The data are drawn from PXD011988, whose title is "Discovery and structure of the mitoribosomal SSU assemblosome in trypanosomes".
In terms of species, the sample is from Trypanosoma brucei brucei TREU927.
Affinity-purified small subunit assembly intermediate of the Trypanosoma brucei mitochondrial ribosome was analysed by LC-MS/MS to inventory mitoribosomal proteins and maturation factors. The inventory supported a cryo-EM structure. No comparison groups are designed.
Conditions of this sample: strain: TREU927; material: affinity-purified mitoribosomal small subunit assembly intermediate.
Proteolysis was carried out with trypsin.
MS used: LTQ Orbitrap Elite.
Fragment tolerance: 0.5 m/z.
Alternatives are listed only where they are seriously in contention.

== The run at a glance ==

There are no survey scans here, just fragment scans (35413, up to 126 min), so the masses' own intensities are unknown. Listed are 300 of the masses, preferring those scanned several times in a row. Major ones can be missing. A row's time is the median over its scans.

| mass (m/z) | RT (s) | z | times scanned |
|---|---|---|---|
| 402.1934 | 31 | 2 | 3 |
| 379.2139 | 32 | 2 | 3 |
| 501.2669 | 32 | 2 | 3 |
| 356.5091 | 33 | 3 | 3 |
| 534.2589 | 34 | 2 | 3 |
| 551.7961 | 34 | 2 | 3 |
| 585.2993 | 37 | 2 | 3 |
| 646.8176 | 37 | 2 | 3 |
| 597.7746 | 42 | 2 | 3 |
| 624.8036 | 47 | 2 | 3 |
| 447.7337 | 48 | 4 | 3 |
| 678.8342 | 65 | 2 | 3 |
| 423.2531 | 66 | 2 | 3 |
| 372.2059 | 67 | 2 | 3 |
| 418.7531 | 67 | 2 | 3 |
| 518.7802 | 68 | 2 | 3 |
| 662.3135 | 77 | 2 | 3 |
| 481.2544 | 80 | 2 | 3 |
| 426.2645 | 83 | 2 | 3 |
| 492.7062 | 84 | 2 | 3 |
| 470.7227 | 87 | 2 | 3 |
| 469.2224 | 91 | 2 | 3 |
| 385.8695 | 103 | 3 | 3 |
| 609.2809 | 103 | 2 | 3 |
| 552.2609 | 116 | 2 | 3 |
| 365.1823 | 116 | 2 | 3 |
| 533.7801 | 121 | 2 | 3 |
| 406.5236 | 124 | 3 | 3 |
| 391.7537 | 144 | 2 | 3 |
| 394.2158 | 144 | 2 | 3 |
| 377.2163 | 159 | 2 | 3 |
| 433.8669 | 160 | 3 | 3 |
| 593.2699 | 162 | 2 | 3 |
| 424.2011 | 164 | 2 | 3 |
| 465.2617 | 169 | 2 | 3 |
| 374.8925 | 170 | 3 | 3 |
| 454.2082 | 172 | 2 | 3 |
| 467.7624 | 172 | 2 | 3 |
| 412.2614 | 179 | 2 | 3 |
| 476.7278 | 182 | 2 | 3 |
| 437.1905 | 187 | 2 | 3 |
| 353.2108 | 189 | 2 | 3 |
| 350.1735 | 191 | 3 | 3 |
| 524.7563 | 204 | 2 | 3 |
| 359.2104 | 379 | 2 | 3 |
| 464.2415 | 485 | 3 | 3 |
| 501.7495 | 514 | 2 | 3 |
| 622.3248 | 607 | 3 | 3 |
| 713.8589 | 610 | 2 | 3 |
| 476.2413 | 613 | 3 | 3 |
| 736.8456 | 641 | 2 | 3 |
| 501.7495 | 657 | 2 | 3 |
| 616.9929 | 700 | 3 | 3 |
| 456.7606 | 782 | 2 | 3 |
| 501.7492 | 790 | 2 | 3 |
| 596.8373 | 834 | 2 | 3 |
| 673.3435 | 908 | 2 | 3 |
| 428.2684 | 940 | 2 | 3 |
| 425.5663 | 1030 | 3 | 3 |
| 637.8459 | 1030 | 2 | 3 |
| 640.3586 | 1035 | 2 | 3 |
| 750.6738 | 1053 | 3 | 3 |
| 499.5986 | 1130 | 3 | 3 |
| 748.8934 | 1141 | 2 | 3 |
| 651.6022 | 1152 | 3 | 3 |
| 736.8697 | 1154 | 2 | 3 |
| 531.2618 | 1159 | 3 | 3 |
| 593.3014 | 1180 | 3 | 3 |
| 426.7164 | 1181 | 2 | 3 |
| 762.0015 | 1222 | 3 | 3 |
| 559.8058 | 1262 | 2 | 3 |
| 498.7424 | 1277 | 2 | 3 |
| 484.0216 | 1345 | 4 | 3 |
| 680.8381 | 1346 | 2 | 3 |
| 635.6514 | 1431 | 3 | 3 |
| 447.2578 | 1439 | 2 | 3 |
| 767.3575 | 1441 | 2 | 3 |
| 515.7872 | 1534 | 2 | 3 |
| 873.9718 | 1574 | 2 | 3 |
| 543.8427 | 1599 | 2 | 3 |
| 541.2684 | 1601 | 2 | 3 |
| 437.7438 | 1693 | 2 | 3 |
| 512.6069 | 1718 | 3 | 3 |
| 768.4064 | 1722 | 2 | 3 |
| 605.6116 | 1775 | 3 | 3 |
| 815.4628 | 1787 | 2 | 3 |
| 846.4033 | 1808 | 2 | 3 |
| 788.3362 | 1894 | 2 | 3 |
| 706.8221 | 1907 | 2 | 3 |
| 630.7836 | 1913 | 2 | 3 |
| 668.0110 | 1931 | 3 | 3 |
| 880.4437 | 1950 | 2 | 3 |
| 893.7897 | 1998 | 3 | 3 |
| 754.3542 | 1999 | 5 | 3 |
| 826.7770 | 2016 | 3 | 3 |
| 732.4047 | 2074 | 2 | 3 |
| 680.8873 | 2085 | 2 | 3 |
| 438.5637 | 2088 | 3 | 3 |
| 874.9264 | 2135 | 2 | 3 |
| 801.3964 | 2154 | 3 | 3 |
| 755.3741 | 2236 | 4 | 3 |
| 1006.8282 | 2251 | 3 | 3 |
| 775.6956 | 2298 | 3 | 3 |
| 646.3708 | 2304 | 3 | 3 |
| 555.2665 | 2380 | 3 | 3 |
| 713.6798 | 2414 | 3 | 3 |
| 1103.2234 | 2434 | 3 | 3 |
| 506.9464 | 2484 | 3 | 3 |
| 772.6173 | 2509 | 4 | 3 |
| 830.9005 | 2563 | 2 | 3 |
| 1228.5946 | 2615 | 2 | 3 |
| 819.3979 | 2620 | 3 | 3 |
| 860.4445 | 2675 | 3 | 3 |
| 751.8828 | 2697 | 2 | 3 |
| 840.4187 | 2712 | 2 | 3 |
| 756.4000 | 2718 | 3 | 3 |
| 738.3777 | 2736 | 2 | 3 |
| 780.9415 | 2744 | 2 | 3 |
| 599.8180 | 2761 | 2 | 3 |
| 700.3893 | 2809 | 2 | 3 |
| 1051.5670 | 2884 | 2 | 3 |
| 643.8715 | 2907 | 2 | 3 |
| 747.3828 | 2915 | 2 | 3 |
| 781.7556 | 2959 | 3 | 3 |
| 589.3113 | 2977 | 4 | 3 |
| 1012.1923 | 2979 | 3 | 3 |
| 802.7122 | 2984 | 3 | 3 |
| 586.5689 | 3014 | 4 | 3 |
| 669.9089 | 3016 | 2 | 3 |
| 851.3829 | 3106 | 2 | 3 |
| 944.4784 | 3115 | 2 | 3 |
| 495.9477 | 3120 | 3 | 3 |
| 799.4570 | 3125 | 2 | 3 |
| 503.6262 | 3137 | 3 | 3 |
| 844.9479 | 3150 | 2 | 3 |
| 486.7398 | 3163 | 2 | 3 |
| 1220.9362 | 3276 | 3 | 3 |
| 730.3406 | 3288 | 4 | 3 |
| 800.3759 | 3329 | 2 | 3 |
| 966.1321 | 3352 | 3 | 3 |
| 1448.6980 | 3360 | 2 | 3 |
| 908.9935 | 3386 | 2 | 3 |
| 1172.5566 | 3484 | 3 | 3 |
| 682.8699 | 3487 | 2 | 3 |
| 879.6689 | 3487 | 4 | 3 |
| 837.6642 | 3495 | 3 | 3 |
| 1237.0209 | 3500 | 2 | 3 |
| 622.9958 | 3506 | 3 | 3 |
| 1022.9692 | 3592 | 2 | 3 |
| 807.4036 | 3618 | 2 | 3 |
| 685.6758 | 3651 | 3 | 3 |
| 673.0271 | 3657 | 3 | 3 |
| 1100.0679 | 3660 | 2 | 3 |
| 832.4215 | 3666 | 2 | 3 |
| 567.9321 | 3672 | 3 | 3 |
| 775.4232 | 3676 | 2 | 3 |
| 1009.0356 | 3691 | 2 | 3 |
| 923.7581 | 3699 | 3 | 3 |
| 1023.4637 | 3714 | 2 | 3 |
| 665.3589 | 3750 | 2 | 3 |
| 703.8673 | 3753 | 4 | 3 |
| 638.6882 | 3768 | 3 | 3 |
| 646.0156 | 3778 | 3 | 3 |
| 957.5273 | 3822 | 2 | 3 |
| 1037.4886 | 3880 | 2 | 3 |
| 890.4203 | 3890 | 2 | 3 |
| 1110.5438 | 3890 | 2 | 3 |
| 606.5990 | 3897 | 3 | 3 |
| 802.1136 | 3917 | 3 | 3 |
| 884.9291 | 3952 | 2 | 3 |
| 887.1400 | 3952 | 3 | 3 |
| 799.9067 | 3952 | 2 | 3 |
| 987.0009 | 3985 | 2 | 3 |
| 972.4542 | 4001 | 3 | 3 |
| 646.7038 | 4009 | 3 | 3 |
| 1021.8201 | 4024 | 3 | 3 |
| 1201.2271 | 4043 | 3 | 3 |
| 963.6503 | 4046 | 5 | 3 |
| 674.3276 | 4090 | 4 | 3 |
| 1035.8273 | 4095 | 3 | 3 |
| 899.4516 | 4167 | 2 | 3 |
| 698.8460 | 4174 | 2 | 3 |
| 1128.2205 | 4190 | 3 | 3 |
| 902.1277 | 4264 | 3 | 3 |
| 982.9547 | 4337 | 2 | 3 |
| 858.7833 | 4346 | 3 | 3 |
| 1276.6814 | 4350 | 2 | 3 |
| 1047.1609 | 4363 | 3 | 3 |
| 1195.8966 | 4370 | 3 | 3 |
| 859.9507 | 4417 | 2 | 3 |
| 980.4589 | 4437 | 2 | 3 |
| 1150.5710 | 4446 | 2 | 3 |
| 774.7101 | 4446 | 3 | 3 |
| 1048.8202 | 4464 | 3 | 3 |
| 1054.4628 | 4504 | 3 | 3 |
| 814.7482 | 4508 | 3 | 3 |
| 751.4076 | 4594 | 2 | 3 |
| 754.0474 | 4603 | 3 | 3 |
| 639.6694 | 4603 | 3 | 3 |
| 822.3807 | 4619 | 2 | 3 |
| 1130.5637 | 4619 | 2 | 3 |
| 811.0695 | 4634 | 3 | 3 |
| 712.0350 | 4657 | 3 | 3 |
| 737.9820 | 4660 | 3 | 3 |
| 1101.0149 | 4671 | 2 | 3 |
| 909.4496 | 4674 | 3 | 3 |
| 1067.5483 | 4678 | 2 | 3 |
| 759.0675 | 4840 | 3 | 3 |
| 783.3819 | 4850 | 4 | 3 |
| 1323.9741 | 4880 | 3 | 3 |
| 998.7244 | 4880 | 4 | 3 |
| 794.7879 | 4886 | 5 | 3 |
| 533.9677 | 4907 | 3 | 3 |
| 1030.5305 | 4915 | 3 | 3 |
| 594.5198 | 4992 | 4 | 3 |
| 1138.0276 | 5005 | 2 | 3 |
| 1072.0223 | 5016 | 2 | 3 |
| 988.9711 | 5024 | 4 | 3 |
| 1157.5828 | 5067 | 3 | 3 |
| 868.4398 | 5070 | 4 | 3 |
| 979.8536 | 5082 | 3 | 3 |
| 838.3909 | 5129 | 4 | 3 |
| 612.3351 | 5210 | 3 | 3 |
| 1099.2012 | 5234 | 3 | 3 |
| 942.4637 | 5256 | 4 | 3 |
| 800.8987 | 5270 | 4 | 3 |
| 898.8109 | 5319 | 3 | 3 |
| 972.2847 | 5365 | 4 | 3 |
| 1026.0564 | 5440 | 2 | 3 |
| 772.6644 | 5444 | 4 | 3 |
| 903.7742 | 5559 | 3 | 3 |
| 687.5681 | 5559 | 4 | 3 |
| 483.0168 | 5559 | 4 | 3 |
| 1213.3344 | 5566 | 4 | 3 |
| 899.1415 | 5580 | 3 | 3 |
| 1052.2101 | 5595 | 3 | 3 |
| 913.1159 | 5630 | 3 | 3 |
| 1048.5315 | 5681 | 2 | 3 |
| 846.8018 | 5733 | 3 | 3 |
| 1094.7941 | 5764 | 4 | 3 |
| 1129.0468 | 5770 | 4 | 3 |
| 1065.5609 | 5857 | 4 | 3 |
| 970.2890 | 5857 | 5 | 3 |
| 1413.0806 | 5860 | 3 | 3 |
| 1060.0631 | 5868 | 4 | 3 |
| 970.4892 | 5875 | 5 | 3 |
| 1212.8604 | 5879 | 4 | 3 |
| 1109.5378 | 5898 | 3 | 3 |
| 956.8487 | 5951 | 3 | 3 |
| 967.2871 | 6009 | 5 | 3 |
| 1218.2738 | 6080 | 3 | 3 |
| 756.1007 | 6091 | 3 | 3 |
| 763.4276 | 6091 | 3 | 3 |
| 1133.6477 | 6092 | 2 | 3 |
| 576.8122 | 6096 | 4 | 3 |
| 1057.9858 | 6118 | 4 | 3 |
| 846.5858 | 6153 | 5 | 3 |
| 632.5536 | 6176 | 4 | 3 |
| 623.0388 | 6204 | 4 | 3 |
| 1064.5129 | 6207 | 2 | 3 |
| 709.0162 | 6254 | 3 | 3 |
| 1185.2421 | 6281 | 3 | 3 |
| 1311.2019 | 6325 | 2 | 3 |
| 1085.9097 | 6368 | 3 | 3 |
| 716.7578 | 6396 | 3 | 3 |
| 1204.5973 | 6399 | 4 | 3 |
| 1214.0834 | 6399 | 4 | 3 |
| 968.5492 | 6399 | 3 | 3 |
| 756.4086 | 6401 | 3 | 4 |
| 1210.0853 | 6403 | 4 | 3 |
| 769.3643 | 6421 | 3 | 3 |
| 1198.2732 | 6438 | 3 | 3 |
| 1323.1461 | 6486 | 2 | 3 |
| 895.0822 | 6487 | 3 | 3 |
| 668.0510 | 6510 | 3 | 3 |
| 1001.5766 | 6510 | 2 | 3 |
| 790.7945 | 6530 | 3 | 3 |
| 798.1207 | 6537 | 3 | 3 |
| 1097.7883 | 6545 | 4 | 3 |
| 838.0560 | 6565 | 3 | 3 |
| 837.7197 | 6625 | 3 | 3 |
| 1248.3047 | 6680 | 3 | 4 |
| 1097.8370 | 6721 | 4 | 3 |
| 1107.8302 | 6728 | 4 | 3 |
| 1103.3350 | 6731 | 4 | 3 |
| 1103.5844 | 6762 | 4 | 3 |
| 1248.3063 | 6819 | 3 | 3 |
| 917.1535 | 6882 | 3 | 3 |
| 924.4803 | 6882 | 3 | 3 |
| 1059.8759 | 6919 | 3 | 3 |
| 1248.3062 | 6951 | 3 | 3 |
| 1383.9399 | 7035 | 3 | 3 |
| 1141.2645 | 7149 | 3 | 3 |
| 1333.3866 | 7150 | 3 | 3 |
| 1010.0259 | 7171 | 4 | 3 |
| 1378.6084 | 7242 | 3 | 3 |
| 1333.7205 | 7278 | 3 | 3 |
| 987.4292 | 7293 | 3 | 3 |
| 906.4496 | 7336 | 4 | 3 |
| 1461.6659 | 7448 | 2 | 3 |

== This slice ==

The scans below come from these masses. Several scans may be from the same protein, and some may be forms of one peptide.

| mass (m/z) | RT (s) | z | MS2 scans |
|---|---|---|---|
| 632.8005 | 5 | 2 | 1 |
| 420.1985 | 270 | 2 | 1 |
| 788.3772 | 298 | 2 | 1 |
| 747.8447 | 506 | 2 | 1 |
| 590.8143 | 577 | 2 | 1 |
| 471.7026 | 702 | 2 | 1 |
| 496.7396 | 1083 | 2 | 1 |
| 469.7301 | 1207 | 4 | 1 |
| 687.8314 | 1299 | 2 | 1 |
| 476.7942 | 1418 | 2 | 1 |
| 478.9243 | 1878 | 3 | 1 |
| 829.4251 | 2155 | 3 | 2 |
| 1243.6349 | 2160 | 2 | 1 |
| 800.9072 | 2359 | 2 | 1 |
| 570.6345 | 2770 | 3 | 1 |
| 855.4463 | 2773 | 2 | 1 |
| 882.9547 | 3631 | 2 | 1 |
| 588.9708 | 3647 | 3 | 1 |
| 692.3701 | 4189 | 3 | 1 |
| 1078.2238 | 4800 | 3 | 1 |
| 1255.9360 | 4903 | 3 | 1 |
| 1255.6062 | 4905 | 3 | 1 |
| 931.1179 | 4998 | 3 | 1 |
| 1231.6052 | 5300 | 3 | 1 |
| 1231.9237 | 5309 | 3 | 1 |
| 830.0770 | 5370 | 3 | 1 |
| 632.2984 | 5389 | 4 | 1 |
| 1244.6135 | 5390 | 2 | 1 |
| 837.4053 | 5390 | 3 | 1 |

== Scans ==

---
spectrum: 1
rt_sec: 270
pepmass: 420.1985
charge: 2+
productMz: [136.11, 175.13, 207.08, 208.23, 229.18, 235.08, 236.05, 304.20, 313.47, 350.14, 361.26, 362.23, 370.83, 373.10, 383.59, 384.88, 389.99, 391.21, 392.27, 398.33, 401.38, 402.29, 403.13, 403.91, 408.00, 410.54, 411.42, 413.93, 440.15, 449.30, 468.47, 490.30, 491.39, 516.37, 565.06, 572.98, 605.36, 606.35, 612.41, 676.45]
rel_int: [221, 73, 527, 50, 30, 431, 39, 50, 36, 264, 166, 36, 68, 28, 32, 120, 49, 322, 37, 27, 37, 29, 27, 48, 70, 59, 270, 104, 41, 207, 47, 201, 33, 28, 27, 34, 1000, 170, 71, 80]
Identified fragments:
y1: 175.13
y2: 304.20
y3: 391.21
y4: 490.30
y5: 605.36
y6: 676.45
b2: 235.08
b3: 350.14
b4: 449.30
a2: 207.08
precursor-H2O 2+: 411.42
y3 M+1: 392.27
y4 M+1: 491.39
y5 M+1: 606.35
Possible peptides: {"YADVSER": "secure"}
Source protein: Uncharacterized protein (Tb05.30F7.370, Q57VF6)

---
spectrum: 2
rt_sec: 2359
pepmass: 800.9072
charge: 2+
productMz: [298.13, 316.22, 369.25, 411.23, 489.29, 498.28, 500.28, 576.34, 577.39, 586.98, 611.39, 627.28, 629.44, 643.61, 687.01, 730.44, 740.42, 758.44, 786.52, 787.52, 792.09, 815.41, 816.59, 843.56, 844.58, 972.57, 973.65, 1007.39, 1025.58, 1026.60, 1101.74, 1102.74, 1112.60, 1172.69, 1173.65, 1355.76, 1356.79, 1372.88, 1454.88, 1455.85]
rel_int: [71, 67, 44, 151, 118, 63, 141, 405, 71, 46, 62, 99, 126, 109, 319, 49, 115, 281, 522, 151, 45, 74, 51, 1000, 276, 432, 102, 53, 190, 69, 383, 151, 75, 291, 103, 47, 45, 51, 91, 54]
Identified fragments:
y5: 489.29
y6: 576.34
y8: 786.52
y9: 843.56
y10: 972.57
y11: 1101.74
y12: 1172.69
y12 2+: 586.98
y13 2+: 643.61
y14: 1372.88
y14 2+: 687.01
b3: 316.22
b5: 500.28
b6: 629.44
b7: 758.44
b8: 815.41
b10: 1025.58
b11: 1112.60
b15: 1454.88
b3-H2O: 298.13
b4-H2O: 411.23
b6-H2O: 611.39
b7-H2O: 740.42
a7: 730.44
precursor-H2O 2+: 792.09
y6 M+1: 577.39
y8 M+1: 787.52
y9 M+1: 844.58
y10 M+1: 973.65
b10 M+1: 1026.60
y11 M+1: 1102.74
y12 M+1: 1173.65
b15 M+1: 1455.85
Possible peptides: {"DISLAEEGPISGGEVK": "secure"}
Source protein: Uncharacterized protein (Tb05.30F7.370, Q57VF6)

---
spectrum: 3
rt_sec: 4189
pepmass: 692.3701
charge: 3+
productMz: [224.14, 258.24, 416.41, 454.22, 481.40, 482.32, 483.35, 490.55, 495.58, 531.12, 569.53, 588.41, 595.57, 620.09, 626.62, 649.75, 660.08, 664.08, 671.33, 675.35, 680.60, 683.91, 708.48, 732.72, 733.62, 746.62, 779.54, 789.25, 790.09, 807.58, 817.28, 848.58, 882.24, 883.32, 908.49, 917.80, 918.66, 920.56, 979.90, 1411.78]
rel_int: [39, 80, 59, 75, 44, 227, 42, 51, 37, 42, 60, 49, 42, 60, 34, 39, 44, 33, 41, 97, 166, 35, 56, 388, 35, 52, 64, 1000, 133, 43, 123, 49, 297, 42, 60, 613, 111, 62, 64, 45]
Identified fragments:
y3: 416.41
y7: 848.58
y8 2+: 490.55
y10 2+: 569.53
y12 2+: 675.35
y13 2+: 732.72
y14 2+: 789.25
y15 2+: 882.24
y16 2+: 917.80
b2-H2O: 224.14
b4-H2O: 481.40
b4-NH3: 482.32
b5-NH3: 595.57
b6-H2O: 708.48
b7-H2O: 807.58
b8-H2O: 920.56
b13-H2O: 1411.78
b4-NH3 M+1: 483.35
Possible peptides: {"QIAWINVLSAMSDTEIRK": "secure"}
Source protein: Uncharacterized protein (Tb05.30F7.370, Q57VF6)

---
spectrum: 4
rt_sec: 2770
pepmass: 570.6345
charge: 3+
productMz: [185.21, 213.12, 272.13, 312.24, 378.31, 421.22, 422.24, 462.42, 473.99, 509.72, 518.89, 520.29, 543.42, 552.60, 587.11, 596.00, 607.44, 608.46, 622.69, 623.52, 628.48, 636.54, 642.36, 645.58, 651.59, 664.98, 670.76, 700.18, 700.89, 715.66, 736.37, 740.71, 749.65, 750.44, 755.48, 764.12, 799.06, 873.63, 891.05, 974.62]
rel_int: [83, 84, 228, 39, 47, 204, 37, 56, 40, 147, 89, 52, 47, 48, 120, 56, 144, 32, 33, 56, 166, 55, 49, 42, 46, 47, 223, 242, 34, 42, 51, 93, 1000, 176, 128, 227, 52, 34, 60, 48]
Identified fragments:
y3: 421.22
y4: 520.29
y5: 607.44
y6: 736.37
y11 2+: 651.59
y12 2+: 700.18
y13 2+: 749.65
y14 2+: 799.06
b2: 213.12
b3: 312.24
b8: 873.63
b9: 974.62
b10 2+: 552.60
b11 2+: 596.00
b12 2+: 645.58
y2-H2O: 272.13
b10-H2O 2+: 543.42
b11-H2O 2+: 587.11
b12-H2O 2+: 636.54
a2: 185.21
y3 M+1: 422.24
y5 M+1: 608.46
Possible peptides: {"LVVPHLDVTESVMDR": "secure"}
Source protein: Uncharacterized protein (Tb05.30F7.370, Q57VF6)

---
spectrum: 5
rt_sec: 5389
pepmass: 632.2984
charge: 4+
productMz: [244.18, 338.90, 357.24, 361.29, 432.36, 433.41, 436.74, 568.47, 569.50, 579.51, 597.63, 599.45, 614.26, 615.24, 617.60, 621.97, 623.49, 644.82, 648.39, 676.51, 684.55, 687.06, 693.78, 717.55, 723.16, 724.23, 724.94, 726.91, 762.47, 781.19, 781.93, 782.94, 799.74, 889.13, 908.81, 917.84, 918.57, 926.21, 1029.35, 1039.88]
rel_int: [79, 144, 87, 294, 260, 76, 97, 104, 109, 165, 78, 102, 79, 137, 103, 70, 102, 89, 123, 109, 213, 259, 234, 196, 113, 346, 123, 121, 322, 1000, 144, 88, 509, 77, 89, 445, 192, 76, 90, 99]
Identified fragments:
y3: 361.29
y4: 432.36
y5: 579.51
y6: 676.51
y6 2+: 338.90
y17 3+: 648.39
y18 2+: 1029.35
y19 3+: 724.23
y21 3+: 781.19
b2: 244.18
b3: 357.24
b10 2+: 621.97
b16 2+: 926.21
y13-H2O 2+: 717.55
y4 M+1: 433.41
Possible peptides: {"WGLLDFETIEHLAETGPFAGER with a potassium ion in place of a proton (+37.956 Da) (unlocalised)": "probable"}
Source protein: Uncharacterized protein (Tb05.30F7.370, Q57VF6)

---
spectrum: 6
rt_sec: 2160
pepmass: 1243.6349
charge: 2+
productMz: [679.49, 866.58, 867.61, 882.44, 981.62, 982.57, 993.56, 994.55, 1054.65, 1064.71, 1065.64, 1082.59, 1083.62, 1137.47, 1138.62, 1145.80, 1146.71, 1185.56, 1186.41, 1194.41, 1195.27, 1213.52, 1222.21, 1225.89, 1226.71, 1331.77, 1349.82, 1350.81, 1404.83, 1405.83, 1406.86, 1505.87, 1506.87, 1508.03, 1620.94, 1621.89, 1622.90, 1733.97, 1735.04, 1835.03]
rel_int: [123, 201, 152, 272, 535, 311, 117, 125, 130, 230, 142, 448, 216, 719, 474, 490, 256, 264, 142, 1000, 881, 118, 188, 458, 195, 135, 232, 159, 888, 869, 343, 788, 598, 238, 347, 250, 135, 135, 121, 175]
Identified fragments:
y7: 679.49
y11: 993.56
y16: 1404.83
y17: 1505.87
y18: 1620.94
y19: 1733.97
y20: 1835.03
y25 2+: 1145.80
y26 2+: 1194.41
b9: 866.58
b10: 981.62
b11: 1082.59
b14: 1349.82
b11-H2O: 1064.71
b14-H2O: 1331.77
a11: 1054.65
b10 M+1: 982.57
b11-H2O M+1: 1065.64
b11 M+1: 1083.62
b14 M+1: 1350.81
y16 M+1: 1405.83
y17 M+1: 1506.87
y18 M+1: 1621.89
y19 M+1: 1735.04
Possible peptides: {"VPPGEATTLDTPGIGSGTGVSGTTSVK": "probable"}
Source protein: Uncharacterized protein (Tb05.30F7.370, Q57VF6)

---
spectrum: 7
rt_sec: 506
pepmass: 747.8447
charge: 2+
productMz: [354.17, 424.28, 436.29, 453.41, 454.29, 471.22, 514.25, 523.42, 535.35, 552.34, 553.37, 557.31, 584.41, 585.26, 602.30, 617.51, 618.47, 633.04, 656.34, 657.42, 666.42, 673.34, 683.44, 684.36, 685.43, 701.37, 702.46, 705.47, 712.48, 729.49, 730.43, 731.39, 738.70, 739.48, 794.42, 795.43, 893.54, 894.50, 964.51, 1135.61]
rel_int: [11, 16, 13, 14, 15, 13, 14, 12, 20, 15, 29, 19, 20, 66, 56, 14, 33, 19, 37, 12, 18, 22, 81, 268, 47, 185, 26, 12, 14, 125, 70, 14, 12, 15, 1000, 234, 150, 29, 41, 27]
Identified fragments:
y4: 436.29
y8: 794.42
y9: 893.54
y10: 964.51
y12: 1135.61
b6: 602.30
b7: 701.37
b6-NH3: 585.26
b7-H2O: 683.44
b7-NH3: 684.36
a7: 673.34
b7-NH3 M+1: 685.43
b7 M+1: 702.46
y8 M+1: 795.43
y9 M+1: 894.50
Possible peptides: {"VMEGNAVPSSSSSSR": "secure"}
Source protein: Uncharacterized protein (Tb05.30F7.370, Q57VF6)

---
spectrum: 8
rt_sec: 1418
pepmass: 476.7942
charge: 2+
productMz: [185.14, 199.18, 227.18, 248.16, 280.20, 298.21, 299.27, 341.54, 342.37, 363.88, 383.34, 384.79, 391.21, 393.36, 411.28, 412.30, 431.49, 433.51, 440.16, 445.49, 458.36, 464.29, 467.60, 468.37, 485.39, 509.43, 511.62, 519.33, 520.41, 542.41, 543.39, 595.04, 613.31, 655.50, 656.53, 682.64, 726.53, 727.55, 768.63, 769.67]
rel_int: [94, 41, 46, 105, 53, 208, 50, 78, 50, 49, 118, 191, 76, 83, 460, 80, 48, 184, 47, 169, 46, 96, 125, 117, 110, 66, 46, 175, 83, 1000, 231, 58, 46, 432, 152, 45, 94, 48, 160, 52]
Identified fragments:
y5: 485.39
y6: 542.41
y7: 655.50
y8: 768.63
y8 2+: 384.79
y9 2+: 433.51
b2: 185.14
b3: 298.21
b4: 411.28
b3-H2O: 280.20
b4-H2O: 393.36
a4: 383.34
b4 M+1: 412.30
y6 M+1: 543.39
y7 M+1: 656.53
y8 M+1: 769.67
Possible peptides: {"SPILGGPLAK": "secure"}
Source protein: Uncharacterized protein (Tb05.30F7.370, Q57VF6)

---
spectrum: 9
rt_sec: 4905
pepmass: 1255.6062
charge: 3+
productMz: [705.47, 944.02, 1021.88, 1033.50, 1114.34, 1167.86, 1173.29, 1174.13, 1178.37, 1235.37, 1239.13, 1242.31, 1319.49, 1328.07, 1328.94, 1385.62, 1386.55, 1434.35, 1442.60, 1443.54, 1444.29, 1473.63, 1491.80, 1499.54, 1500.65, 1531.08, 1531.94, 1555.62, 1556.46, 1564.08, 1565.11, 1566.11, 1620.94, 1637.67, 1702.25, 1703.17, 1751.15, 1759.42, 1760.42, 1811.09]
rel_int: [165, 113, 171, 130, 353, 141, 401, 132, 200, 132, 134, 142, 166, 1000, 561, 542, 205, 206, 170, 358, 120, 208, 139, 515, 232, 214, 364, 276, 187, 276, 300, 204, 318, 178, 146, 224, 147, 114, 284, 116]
Identified fragments:
y6: 705.47
y17 2+: 1021.88
y20 2+: 1178.37
y22 2+: 1328.07
y23 2+: 1385.62
y24 2+: 1442.60
y25 2+: 1499.54
y26 2+: 1564.08
y28 2+: 1702.25
y29 3+: 1173.29
b24 2+: 1473.63
b25 2+: 1531.08
b29 2+: 1760.42
Possible peptides: {"TFNYLELDDWLEAIRPNEAYYRGDDVLSC(+57.02)VK": "probable"}
Source protein: Uncharacterized protein (Tb05.30F7.370, Q57VF6)

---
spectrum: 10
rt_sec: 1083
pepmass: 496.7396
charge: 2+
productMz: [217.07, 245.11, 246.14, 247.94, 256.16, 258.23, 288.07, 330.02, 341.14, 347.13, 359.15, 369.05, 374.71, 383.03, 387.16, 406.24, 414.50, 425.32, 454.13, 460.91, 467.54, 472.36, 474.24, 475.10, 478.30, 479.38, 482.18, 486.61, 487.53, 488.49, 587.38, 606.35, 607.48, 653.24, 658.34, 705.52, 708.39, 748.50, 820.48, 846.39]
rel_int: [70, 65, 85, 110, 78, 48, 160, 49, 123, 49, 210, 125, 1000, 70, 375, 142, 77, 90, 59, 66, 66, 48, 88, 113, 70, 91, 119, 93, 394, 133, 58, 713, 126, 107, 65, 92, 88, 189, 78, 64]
Identified fragments:
y2: 246.14
y3: 406.24
y5: 606.35
y6: 705.52
y7: 820.48
b3: 288.07
b4: 387.16
b6: 587.38
b8: 846.39
b5-H2O: 482.18
a4: 359.15
a5: 472.36
precursor-H2O 2+: 487.53
y5 M+1: 607.48
Possible peptides: {"GDDVLSC(+57.02)VK": "secure"}
Source protein: Uncharacterized protein (Tb05.30F7.370, Q57VF6)

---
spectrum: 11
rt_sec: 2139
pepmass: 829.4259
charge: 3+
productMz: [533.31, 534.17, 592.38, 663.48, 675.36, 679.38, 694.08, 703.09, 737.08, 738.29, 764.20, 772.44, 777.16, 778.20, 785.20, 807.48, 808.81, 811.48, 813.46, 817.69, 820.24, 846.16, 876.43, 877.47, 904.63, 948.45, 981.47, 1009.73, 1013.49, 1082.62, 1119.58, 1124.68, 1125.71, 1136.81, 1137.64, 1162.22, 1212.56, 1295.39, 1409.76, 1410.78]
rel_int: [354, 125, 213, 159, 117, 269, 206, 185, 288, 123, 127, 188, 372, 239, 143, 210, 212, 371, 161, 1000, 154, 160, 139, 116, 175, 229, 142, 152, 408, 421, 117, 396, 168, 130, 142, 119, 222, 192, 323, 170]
Same neutral mass as scan 6, at another charge and at about the same time. The peaks in common include scan 6's b10, b11 and y7.
Identified fragments:
y6: 592.38
y7: 679.38
y13: 1137.64
y16 2+: 703.09
b10: 981.47
b11: 1082.62
b14 2+: 675.36
b20 2+: 904.63
b21 2+: 948.45
y16-H2O 2+: 694.08
y25-H2O 2+: 1136.81
b6-H2O: 533.31
b18-H2O 2+: 817.69
b19-H2O 2+: 846.16
b6-H2O M+1: 534.17
Possible peptides: {"VPPGEATTLDTPGIGSGTGVSGTTSVK": "uncertain"}
Source protein: Uncharacterized protein (Tb05.30F7.370, Q57VF6), if the peptide is right

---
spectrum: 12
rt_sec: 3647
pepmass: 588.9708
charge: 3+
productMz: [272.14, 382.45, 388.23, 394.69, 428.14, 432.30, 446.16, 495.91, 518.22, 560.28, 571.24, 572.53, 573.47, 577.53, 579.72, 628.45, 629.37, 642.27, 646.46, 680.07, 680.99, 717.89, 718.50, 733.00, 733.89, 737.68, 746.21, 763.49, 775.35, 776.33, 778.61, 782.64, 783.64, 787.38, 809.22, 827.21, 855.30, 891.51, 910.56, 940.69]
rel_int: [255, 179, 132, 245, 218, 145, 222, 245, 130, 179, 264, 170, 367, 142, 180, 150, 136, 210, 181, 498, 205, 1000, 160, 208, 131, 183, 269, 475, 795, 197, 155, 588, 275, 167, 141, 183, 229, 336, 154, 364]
Identified fragments:
y3: 388.23
y5: 646.46
y6: 775.35
b7: 778.61
b8: 891.51
b8 2+: 446.16
b9 2+: 495.91
b10 2+: 560.28
b13 2+: 746.21
y5-H2O: 628.45
b4-H2O: 432.30
y6 M+1: 776.33
Possible peptides: {"YANTLSQLVEEEIQK": "probable"}
Source protein: Uncharacterized protein (Tb05.30F7.370, Q57VF6)

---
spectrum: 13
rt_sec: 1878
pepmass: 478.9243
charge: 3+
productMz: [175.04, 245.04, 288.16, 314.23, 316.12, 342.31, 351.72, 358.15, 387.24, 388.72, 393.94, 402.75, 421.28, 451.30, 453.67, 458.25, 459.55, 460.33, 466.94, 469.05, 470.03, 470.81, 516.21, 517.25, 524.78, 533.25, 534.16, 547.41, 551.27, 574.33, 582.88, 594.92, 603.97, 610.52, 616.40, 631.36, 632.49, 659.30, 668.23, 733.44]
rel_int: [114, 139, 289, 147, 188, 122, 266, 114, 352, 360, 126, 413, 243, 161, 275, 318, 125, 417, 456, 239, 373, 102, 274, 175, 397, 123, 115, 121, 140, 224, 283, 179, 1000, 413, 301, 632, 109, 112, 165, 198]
Identified fragments:
y1: 175.04
y2: 288.16
y3: 387.24
y4: 516.21
y5: 631.36
y5 2+: 316.12
y6 2+: 351.72
y9 2+: 533.25
b6: 733.44
b7 2+: 402.75
b9 2+: 524.78
b10 2+: 574.33
y5 M+1: 632.49
Possible peptides: {"KQLFSEADEVLR": "secure"}
Source protein: Uncharacterized protein (Tb05.30F7.370, Q57VF6)

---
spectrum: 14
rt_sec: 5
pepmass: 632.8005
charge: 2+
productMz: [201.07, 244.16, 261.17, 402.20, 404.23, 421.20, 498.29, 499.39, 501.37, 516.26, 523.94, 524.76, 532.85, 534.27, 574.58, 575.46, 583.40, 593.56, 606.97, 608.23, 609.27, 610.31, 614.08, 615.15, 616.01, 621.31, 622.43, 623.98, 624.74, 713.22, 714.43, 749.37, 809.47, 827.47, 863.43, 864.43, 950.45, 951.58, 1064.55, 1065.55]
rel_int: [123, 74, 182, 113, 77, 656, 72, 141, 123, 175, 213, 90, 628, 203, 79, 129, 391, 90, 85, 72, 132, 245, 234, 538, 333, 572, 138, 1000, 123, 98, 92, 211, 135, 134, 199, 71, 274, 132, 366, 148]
Identified fragments:
y2: 261.17
y3: 421.20
y4: 534.27
y5: 621.31
y6: 749.37
y7: 863.43
y8: 950.45
y9: 1064.55
y9 2+: 532.85
y10 2+: 583.40
b2: 201.07
b4: 402.20
b5: 516.26
y2-NH3: 244.16
y3-NH3: 404.23
y9-H2O 2+: 523.94
b5-H2O: 498.29
b8-NH3: 827.47
precursor-H2O 2+: 623.98
y5 M+1: 622.43
y7 M+1: 864.43
y8 M+1: 951.58
y9 M+1: 1065.55
Possible peptides: {"VTNSNQSLC(+57.02)NK": "secure"}
Source protein: Uncharacterized protein (Tb05.30F7.370, Q57VF6)

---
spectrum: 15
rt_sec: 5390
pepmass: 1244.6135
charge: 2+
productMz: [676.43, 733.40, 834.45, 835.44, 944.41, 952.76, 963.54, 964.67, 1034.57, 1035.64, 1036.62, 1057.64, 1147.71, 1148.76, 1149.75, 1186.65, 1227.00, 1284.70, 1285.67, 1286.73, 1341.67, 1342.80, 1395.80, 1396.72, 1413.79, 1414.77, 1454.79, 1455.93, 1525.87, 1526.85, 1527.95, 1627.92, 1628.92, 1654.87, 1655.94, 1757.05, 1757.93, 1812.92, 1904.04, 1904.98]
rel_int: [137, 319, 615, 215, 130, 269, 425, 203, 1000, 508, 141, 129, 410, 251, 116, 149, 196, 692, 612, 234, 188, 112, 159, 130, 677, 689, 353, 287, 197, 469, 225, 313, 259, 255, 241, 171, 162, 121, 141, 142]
Identified fragments:
y6: 676.43
y7: 733.40
y8: 834.45
y9: 963.54
y10: 1034.57
y11: 1147.71
y12: 1284.70
y13: 1413.79
y14: 1526.85
y15: 1627.92
y16: 1757.05
y17: 1904.04
y17 2+: 952.76
b11: 1341.67
b12: 1454.79
b13: 1525.87
b14: 1654.87
b16: 1812.92
y13-H2O: 1395.80
b8-H2O: 944.41
b9-H2O: 1057.64
b10-H2O: 1186.65
y8 M+1: 835.44
y9 M+1: 964.67
y10 M+1: 1035.64
y11 M+1: 1148.76
y12 M+1: 1285.67
b11 M+1: 1342.80
y13 M+1: 1414.77
b12 M+1: 1455.93
y14 M+1: 1527.95
y15 M+1: 1628.92
b14 M+1: 1655.94
y16 M+1: 1757.93
y17 M+1: 1904.98
Possible peptides: {"WGLLDFETIEHLAETGPFAGER": "secure"}
Source protein: Uncharacterized protein (Tb05.30F7.370, Q57VF6)

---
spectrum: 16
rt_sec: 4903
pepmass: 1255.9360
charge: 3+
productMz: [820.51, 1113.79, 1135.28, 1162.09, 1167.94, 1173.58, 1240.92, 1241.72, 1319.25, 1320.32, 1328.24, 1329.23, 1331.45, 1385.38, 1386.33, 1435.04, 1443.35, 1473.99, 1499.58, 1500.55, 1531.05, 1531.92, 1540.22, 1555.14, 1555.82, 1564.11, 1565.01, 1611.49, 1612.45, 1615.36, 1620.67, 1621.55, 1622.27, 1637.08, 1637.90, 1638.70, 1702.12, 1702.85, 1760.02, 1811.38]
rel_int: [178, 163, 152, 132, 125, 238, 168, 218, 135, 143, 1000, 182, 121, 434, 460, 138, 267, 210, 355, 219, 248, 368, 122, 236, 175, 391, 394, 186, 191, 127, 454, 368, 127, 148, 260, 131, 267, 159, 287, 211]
Against scan 9, the neutral mass is about 0.99 Da heavier. The peaks in common include that scan's b24 2+, b25 2+, y22 2+, y23 2+, y25 2+, y26 2+, y28 2+ and y29 3+.
Identified fragments:
y7: 820.51
y22 2+: 1328.24
y23 2+: 1385.38
y24 2+: 1443.35
y25 2+: 1499.58
y26 2+: 1564.11
y27 2+: 1620.67
y28 2+: 1702.12
y28 3+: 1135.28
y29 3+: 1173.58
b24 2+: 1473.99
b25 2+: 1531.05
b27 2+: 1637.08
y22-H2O 2+: 1319.25
Possible peptides: {"TFNYLELDDWLEAIRPN(+0.98)EAYYRGDDVLSC(+57.02)VK": "probable"}
Source protein: Uncharacterized protein (Tb05.30F7.370, Q57VF6)

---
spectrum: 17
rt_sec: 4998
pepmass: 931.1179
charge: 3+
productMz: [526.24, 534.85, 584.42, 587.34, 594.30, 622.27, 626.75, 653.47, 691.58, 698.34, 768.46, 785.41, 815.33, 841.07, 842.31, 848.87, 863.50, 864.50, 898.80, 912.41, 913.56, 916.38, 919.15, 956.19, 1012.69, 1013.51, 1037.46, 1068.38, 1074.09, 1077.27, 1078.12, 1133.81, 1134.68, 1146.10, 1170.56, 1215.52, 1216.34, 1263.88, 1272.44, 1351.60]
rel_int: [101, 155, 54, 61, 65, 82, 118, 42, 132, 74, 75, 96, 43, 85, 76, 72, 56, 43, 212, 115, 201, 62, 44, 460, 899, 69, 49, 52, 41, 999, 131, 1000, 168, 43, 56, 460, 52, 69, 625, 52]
Compared with scan 9, the neutral mass is about 973.46 Da lighter. Shifted by that mass, divided by the ion's charge: that scan's y17 2+ to 534.85 (y8 2+ here), y20 2+ to 691.58 (y11 2+ here), y22 2+ to 841.07 (y13 2+ here), y23 2+ to 898.80 (y14 2+ here), y24 2+ to 956.19 (y15 2+ here).
Identified fragments:
y6: 815.33
y7: 912.41
y8 2+: 534.85
y10 2+: 626.75
y11 2+: 691.58
y13 2+: 841.07
y14 2+: 898.80
y15 2+: 956.19
y16 2+: 1012.69
y17 2+: 1077.27
y18 2+: 1133.81
y19 2+: 1215.52
y20 2+: 1272.44
b4: 526.24
b6: 768.46
b19 2+: 1146.10
b5-NH3: 622.27
b7-H2O: 863.50
Possible peptides: {"TFNYLELDDWLEAIRPNEAYYR": "secure"}
Source protein: Uncharacterized protein (Tb05.30F7.370, Q57VF6)

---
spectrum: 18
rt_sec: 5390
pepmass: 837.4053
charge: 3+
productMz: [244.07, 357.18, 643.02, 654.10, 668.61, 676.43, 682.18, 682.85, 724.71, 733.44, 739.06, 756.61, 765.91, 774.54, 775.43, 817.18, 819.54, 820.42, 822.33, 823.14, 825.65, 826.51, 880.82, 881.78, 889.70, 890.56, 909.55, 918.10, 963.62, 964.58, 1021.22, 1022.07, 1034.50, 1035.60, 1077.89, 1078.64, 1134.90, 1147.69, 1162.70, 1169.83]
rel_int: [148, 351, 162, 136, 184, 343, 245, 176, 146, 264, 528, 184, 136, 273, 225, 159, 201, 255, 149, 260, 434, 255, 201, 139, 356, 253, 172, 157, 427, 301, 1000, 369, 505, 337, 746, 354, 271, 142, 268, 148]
Relative to scan 15, this peptide measures about 21.98 Da heavier. Recurring here: scan 15's y6, y7, y10 and y11.
Identified fragments:
y6: 676.43
y7: 733.44
y10: 1034.50
y11: 1147.69
y15 2+: 825.65
y18 2+: 1021.22
y19 2+: 1077.89
y20 3+: 756.61
y21 2+: 1162.70
b2: 244.07
b3: 357.18
b11 2+: 682.18
b12 2+: 739.06
b13 2+: 774.54
b15 2+: 889.70
b16 2+: 918.10
y12 2+ or y17 3+: 643.02
y9 or y17 2+: 963.62
y10 M+1: 1035.60
Possible peptides: {"WGLLDFETIEHLAETGPFAGER and a sodium ion in place of a proton (+21.982 Da), position not fixed by the fragments": "probable"}
Source protein: Uncharacterized protein (Tb05.30F7.370, Q57VF6)

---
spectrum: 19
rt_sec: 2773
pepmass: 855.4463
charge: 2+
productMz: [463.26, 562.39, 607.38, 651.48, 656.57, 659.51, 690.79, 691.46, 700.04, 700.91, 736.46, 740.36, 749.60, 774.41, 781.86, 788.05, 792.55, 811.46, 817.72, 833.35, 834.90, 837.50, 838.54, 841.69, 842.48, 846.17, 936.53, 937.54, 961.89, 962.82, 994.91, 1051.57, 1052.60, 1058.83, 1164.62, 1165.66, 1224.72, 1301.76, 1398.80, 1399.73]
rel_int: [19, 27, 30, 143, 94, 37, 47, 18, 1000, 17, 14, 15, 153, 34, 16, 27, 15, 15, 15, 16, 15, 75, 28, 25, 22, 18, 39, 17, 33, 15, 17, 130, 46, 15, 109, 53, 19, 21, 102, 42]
The same neutral mass as scan 4, in a different charge state and at about the same time. Recurring here: that scan's y5, y11 2+, y12 2+ and y13 2+.
Identified fragments:
y5: 607.38
y7: 837.50
y8: 936.53
y9: 1051.57
y10: 1164.62
y11: 1301.76
y11 2+: 651.48
y12: 1398.80
y12 2+: 700.04
y13 2+: 749.60
b6: 659.51
b7: 774.41
y7 M+1: 838.54
y8 M+1: 937.54
y9 M+1: 1052.60
y10 M+1: 1165.66
y12 M+1: 1399.73
Possible peptides: {"LVVPHLDVTESVMDR": "secure"}
Source protein: Uncharacterized protein (Tb05.30F7.370, Q57VF6)

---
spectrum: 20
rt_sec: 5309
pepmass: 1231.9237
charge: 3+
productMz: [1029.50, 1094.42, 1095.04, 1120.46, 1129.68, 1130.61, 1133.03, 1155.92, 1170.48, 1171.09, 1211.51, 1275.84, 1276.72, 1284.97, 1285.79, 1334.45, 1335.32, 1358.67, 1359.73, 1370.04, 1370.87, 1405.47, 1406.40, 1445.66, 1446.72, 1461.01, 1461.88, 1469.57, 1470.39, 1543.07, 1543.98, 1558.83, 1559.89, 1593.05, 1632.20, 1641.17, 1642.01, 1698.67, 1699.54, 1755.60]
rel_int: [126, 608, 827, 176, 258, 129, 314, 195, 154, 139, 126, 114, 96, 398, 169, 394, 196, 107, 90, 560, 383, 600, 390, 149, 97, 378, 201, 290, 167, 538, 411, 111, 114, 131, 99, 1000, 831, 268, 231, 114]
Identified fragments:
y11: 1129.68
y20 2+: 1120.46
y21 2+: 1155.92
y23 2+: 1284.97
y24 2+: 1334.45
y25 2+: 1370.04
y26 2+: 1405.47
y27 2+: 1469.57
y28 2+: 1543.07
y28 3+: 1029.50
y29 2+: 1593.05
y30 2+: 1641.17
y31 2+: 1698.67
y31 3+: 1133.03
y32 2+: 1755.60
y11 M+1: 1130.61
Possible peptides: {"ALLDPVFQAAVEEAHLWEDLSTQ(+0.98)GHEEESSVGAK": "uncertain"}
Source protein: Uncharacterized protein (Tb05.30F7.370, Q57VF6), if the peptide is right

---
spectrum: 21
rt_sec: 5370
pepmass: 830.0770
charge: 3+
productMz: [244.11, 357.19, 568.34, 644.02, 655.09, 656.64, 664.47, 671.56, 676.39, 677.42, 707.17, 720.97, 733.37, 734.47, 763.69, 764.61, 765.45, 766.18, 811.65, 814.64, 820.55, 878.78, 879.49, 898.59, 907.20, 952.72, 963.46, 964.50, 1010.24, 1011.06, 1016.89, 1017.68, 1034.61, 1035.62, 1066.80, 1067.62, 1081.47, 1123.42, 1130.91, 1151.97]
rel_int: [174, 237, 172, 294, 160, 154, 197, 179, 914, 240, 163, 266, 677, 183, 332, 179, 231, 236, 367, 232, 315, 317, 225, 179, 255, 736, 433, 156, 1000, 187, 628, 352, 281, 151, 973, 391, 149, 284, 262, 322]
Same neutral mass as scan 15, at another charge and at about the same time. Shared peaks include scan 15's y6, y7, y9, y10 and y17 2+.
Identified fragments:
y6: 676.39
y7: 733.37
y9: 963.46
y10: 1034.61
y13 2+: 707.17
y15 2+: 814.64
y17 2+: 952.72
y18 2+: 1010.24
y19 2+: 1066.80
y20 2+: 1123.42
y21 2+: 1151.97
b2: 244.11
b3: 357.19
b11 2+: 671.56
b16 2+: 907.20
b13 2+ or y14 2+: 763.69
b15 2+ or y16 2+: 878.78
y6 M+1: 677.42
y7 M+1: 734.47
y9 M+1: 964.50
y10 M+1: 1035.62
Possible peptides: {"WGLLDFETIEHLAETGPFAGER": "secure"}
Source protein: Uncharacterized protein (Tb05.30F7.370, Q57VF6)

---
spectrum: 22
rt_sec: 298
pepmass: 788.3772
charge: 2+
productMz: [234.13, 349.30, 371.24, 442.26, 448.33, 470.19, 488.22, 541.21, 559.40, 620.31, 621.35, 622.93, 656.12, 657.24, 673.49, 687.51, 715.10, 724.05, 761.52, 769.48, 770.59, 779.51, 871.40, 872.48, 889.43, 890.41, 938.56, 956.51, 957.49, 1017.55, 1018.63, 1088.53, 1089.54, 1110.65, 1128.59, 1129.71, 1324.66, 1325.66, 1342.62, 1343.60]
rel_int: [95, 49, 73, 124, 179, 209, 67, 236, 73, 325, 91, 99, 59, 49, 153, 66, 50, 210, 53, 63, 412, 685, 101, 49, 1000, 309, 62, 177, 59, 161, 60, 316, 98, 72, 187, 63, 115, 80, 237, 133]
Identified fragments:
y2: 234.13
y3: 349.30
y4: 448.33
y6: 620.31
y9: 889.43
y10: 1017.55
y11: 1088.53
y13 2+: 622.93
y14 2+: 673.49
y15 2+: 724.05
b5: 488.22
b6: 559.40
b7: 687.51
b10: 956.51
b12: 1128.59
b14: 1342.62
y9-H2O: 871.40
b4-H2O: 371.24
b5-H2O: 470.19
b6-H2O: 541.21
b10-H2O: 938.56
b12-H2O: 1110.65
b14-H2O: 1324.66
precursor-H2O 2+: 779.51
y6 M+1: 621.35
y9 M+1: 890.41
b10 M+1: 957.49
y10 M+1: 1018.63
y11 M+1: 1089.54
b12 M+1: 1129.71
b14 M+1: 1343.60
Possible peptides: {"ETTGVAKPGDGDVDSK": "secure"}
Source protein: Uncharacterized protein (Tb05.30F7.370, Q57VF6)

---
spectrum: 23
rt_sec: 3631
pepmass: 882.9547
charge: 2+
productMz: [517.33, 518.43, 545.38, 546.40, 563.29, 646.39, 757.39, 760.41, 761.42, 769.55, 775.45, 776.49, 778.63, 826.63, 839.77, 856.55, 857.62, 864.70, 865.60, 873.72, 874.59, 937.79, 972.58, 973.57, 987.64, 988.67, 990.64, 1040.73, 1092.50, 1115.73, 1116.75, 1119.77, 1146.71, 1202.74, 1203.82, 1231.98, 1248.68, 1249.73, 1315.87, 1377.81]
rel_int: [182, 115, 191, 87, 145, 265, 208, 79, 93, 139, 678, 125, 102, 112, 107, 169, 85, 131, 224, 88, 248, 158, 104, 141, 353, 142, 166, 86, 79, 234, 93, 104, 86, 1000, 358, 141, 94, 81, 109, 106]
Identified fragments:
y4: 517.33
y5: 646.39
y6: 775.45
y7: 874.59
y8: 987.64
y9: 1115.73
y10: 1202.74
y11: 1315.87
b5: 563.29
b9: 990.64
b10: 1119.77
b11: 1248.68
b12: 1377.81
y7-H2O: 856.55
b5-H2O: 545.38
b7-H2O: 760.41
b7-NH3: 761.42
b9-H2O: 972.58
b9-NH3: 973.57
y6 M+1: 776.49
y7-H2O M+1: 857.62
y8 M+1: 988.67
y9 M+1: 1116.75
y10 M+1: 1203.82
b11 M+1: 1249.73
Possible peptides: {"YANTLSQLVEEEIQK": "secure"}
Source protein: Uncharacterized protein (Tb05.30F7.370, Q57VF6)

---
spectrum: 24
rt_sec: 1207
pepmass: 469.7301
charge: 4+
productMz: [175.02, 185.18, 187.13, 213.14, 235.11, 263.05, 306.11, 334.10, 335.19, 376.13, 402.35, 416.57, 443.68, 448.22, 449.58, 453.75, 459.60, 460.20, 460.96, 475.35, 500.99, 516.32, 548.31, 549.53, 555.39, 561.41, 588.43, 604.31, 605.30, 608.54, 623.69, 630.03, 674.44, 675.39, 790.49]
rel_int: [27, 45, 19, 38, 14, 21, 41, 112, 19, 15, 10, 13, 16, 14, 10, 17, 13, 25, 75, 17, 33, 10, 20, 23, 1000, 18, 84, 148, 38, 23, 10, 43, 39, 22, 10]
Identified fragments:
y1: 175.02
y2: 306.11
y10 2+: 608.54
y13 3+: 500.99
y14 3+: 555.39
y15 3+: 588.43
b2: 213.14
b5: 548.31
b9 2+: 460.96
a2: 185.18
Possible peptides: {"IVYGDIGSDHREEVMR": "probable"}
Source protein: Uncharacterized protein (Tb05.30F7.370, Q57VF6)

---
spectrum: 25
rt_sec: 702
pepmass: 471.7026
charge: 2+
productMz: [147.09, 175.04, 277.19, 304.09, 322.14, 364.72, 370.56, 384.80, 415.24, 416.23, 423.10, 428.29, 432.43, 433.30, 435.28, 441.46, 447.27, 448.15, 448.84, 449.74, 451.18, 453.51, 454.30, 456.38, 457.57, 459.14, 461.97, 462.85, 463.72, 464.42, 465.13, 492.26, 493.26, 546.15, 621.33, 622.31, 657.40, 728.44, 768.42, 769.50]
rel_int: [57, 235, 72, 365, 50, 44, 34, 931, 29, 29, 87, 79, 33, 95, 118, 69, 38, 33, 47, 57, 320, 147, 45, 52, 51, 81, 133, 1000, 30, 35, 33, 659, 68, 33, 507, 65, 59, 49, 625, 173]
Identified fragments:
y3: 435.28
y4: 492.26
y5: 621.33
y6: 768.42
y6 2+: 384.80
y7 2+: 428.29
b3: 322.14
b4: 451.18
b4-H2O: 433.30
a2: 147.09
b2 or y1: 175.04
y2 or b3-H2O: 304.09
precursor-H2O 2+: 462.85
y4 M+1: 493.26
y5 M+1: 622.31
y6 M+1: 769.50
Possible peptides: {"SSFEGMER": "secure"}
Source protein: Uncharacterized protein (Tb05.30F7.370, Q57VF6)

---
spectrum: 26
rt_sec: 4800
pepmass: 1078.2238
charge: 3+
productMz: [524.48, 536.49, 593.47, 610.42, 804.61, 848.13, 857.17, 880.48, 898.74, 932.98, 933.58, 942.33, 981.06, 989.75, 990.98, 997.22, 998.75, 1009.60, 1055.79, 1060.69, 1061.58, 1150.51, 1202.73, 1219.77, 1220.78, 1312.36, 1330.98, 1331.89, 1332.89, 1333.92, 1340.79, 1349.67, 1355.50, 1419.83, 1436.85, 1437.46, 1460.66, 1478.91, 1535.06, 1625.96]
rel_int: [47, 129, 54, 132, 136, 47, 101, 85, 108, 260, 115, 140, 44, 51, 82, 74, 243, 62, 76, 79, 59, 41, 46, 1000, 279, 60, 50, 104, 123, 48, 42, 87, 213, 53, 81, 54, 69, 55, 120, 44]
Identified fragments:
y4: 524.48
y7: 880.48
y8: 1009.60
y10: 1219.77
y10 2+: 610.42
y11: 1332.89
y12: 1419.83
b5: 536.49
b6: 593.47
b15: 1478.91
b16: 1625.96
b17 2+: 857.17
b26 2+: 1355.50
b27 2+: 1436.85
y10-NH3: 1202.73
b17-H2O 2+: 848.13
b18-H2O 2+: 898.74
b19-H2O 2+: 942.33
b20-H2O 2+: 998.75
b29-H2O 2+: 1535.06
b16-H2O 2+ or y14 2+: 804.61
y10 M+1: 1220.78
y11 M+1: 1333.92
Possible peptides: {"LLPLVGPAGEEGEESFSTSLPIEENIYTLK": "probable"}
Source protein: Uncharacterized protein (Tb05.30F7.370, Q57VF6)

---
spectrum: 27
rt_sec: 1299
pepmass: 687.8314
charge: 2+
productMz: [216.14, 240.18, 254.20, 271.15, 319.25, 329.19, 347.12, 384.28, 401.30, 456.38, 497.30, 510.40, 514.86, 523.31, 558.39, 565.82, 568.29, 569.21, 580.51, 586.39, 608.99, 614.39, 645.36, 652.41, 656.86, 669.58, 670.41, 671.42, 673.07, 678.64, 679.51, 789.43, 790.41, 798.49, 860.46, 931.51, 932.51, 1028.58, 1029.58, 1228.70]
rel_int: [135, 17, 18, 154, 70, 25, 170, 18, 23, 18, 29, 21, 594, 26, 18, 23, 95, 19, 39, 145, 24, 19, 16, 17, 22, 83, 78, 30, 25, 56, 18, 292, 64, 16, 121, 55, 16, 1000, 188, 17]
Identified fragments:
y7: 789.43
y8: 860.46
y9: 931.51
y10: 1028.58
y10 2+: 514.86
y11 2+: 580.51
y12 2+: 608.99
b3: 216.14
b4: 347.12
b7: 586.39
b4-H2O: 329.19
b6-H2O: 497.30
b7-H2O: 568.29
a4: 319.25
b7-H2O M+1: 569.21
y7 M+1: 790.41
y9 M+1: 932.51
y10 M+1: 1029.58
Possible peptides: {"TGGMPAAPDTTLDK": "secure"}
Source protein: Uncharacterized protein (Tb05.30F7.370, Q57VF6)

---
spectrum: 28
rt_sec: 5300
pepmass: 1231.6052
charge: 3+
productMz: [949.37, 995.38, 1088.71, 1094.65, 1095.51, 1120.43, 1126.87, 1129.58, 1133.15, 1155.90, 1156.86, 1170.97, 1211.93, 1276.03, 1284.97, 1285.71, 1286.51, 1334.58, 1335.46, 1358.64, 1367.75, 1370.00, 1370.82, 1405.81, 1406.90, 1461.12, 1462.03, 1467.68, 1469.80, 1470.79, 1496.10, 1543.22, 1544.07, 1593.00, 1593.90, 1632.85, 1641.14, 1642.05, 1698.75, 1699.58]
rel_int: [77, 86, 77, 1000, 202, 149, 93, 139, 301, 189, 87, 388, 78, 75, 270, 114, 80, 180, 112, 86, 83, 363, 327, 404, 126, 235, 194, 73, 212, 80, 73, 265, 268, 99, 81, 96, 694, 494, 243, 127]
Identified fragments:
y11: 1129.58
y13: 1358.64
y18 2+: 995.38
y20 2+: 1120.43
y21 2+: 1155.90
y23 2+: 1284.97
y24 2+: 1334.58
y25 2+: 1370.00
y30 2+: 1641.14
y30 3+: 1094.65
y31 2+: 1698.75
Possible peptides: {"ALLDPVFQAAVEEAHLWEDLSTQGHEEESSVGAK": "probable"}
Source protein: Uncharacterized protein (Tb05.30F7.370, Q57VF6)

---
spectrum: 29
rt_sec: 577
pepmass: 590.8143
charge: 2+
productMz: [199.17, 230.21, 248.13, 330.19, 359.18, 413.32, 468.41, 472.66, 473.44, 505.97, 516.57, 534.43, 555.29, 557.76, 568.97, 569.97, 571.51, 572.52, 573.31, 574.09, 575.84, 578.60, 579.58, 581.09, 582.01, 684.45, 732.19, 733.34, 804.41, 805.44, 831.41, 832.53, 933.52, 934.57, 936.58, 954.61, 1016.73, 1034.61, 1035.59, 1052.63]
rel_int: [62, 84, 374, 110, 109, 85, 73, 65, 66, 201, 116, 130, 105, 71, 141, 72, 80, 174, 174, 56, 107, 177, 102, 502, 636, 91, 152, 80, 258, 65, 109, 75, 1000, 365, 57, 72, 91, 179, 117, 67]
Identified fragments:
y2: 248.13
y6 2+: 413.32
y7: 954.61
y8 2+: 534.43
b6: 804.41
b7: 933.52
b8: 1034.61
y2-H2O: 230.21
y3-H2O: 359.18
y7-H2O: 936.58
a2: 199.17
precursor-H2O 2+: 582.01
b6 M+1: 805.44
b7 M+1: 934.57
b8 M+1: 1035.59
Possible peptides: {"LLERYEETK": "secure"}
Source protein: Uncharacterized protein (Tb05.30F7.370, Q57VF6)

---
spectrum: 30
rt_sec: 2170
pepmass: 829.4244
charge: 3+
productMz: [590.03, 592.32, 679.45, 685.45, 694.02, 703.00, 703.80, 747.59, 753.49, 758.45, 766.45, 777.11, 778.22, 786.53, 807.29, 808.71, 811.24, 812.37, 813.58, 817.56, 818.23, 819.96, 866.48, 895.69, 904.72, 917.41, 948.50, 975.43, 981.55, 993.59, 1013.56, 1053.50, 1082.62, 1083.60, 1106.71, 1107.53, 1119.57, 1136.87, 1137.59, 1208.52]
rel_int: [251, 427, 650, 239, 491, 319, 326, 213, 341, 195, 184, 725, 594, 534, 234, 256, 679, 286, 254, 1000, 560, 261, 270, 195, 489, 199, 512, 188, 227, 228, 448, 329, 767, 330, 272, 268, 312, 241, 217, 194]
Same neutral mass as scan 6, at another charge and at about the same time. Recurring here: that scan's b9, b10, b11, y7 and y11.
Identified fragments:
y6: 592.32
y7: 679.45
y11: 993.59
y13: 1137.59
y16 2+: 703.00
y18 2+: 811.24
b9: 866.48
b10: 981.55
b11: 1082.62
b15 2+: 703.80
b16 2+: 747.59
b20 2+: 904.72
b20-H2O 2+: 895.69
b8 or y17 2+: 753.49
b11 M+1: 1083.60
Possible peptides: {"VPPGEATTLDTPGIGSGTGVSGTTSVK": "probable"}
Source protein: Uncharacterized protein (Tb05.30F7.370, Q57VF6)

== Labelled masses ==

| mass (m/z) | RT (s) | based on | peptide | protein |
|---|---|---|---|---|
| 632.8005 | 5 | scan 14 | VTNSNQSLC(+57.02)NK | Tb05.30F7.370 |
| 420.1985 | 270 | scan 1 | YADVSER | Tb05.30F7.370 |
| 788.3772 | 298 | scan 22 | ETTGVAKPGDGDVDSK | Tb05.30F7.370 |
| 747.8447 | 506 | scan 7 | VMEGNAVPSSSSSSR | Tb05.30F7.370 |
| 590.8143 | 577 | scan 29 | LLERYEETK | Tb05.30F7.370 |
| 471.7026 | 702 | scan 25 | SSFEGMER | Tb05.30F7.370 |
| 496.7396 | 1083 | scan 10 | GDDVLSC(+57.02)VK | Tb05.30F7.370 |
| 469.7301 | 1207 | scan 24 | IVYGDIGSDHREEVMR | Tb05.30F7.370 |
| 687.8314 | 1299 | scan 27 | TGGMPAAPDTTLDK | Tb05.30F7.370 |
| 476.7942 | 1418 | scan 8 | SPILGGPLAK | Tb05.30F7.370 |
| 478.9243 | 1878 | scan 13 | KQLFSEADEVLR | Tb05.30F7.370 |
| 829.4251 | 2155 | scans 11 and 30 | VPPGEATTLDTPGIGSGTGVSGTTSVK | Tb05.30F7.370 |
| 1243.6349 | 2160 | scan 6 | VPPGEATTLDTPGIGSGTGVSGTTSVK | Tb05.30F7.370 |
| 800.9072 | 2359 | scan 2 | DISLAEEGPISGGEVK | Tb05.30F7.370 |
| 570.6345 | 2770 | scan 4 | LVVPHLDVTESVMDR | Tb05.30F7.370 |
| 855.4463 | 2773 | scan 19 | LVVPHLDVTESVMDR | Tb05.30F7.370 |
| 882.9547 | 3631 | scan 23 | YANTLSQLVEEEIQK | Tb05.30F7.370 |
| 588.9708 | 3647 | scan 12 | YANTLSQLVEEEIQK | Tb05.30F7.370 |
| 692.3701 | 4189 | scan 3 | QIAWINVLSAMSDTEIRK | Tb05.30F7.370 |
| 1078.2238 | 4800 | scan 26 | LLPLVGPAGEEGEESFSTSLPIEENIYTLK | Tb05.30F7.370 |
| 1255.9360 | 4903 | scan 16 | TFNYLELDDWLEAIRPN(+0.98)EAYYRGDDVLSC(+57.02)VK | Tb05.30F7.370 |
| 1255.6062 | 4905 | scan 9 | TFNYLELDDWLEAIRPNEAYYRGDDVLSC(+57.02)VK | Tb05.30F7.370 |
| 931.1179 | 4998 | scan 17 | TFNYLELDDWLEAIRPNEAYYR | Tb05.30F7.370 |
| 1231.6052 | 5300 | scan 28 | ALLDPVFQAAVEEAHLWEDLSTQGHEEESSVGAK | Tb05.30F7.370 |
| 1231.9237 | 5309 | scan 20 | ALLDPVFQAAVEEAHLWEDLSTQ(+0.98)GHEEESSVGAK (uncertain) | Tb05.30F7.370, if the peptide is right |
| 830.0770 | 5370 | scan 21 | WGLLDFETIEHLAETGPFAGER | Tb05.30F7.370 |
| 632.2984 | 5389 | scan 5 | WGLLDFETIEHLAETGPFAGER with a potassium ion in place of a proton (+37.956 Da); the site is not settled | Tb05.30F7.370 |
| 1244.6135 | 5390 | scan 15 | WGLLDFETIEHLAETGPFAGER | Tb05.30F7.370 |
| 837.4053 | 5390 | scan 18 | WGLLDFETIEHLAETGPFAGER and a sodium ion in place of a proton (+21.982 Da), position not fixed by the fragments | Tb05.30F7.370 |

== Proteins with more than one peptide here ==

- Scans 1, 2, 3, 4, 5, 6, 7, 8, 9, 10, 12, 13, 14, 15, 16, 17, 18, 19, 21, 22, 23, 24, 25, 26, 27, 28, 29 and 30: 21 peptides of Uncharacterized protein (Tb05.30F7.370, Q57VF6). These scans cover residues 48-61, 93-123, 131-142, 155-230, 234-301, 338-344, 348-356, 361-387, 407-421, 426-440, 461-468, 473-506 and 524-533 of its 585 residues. Scans 11 and 20 may belong here too.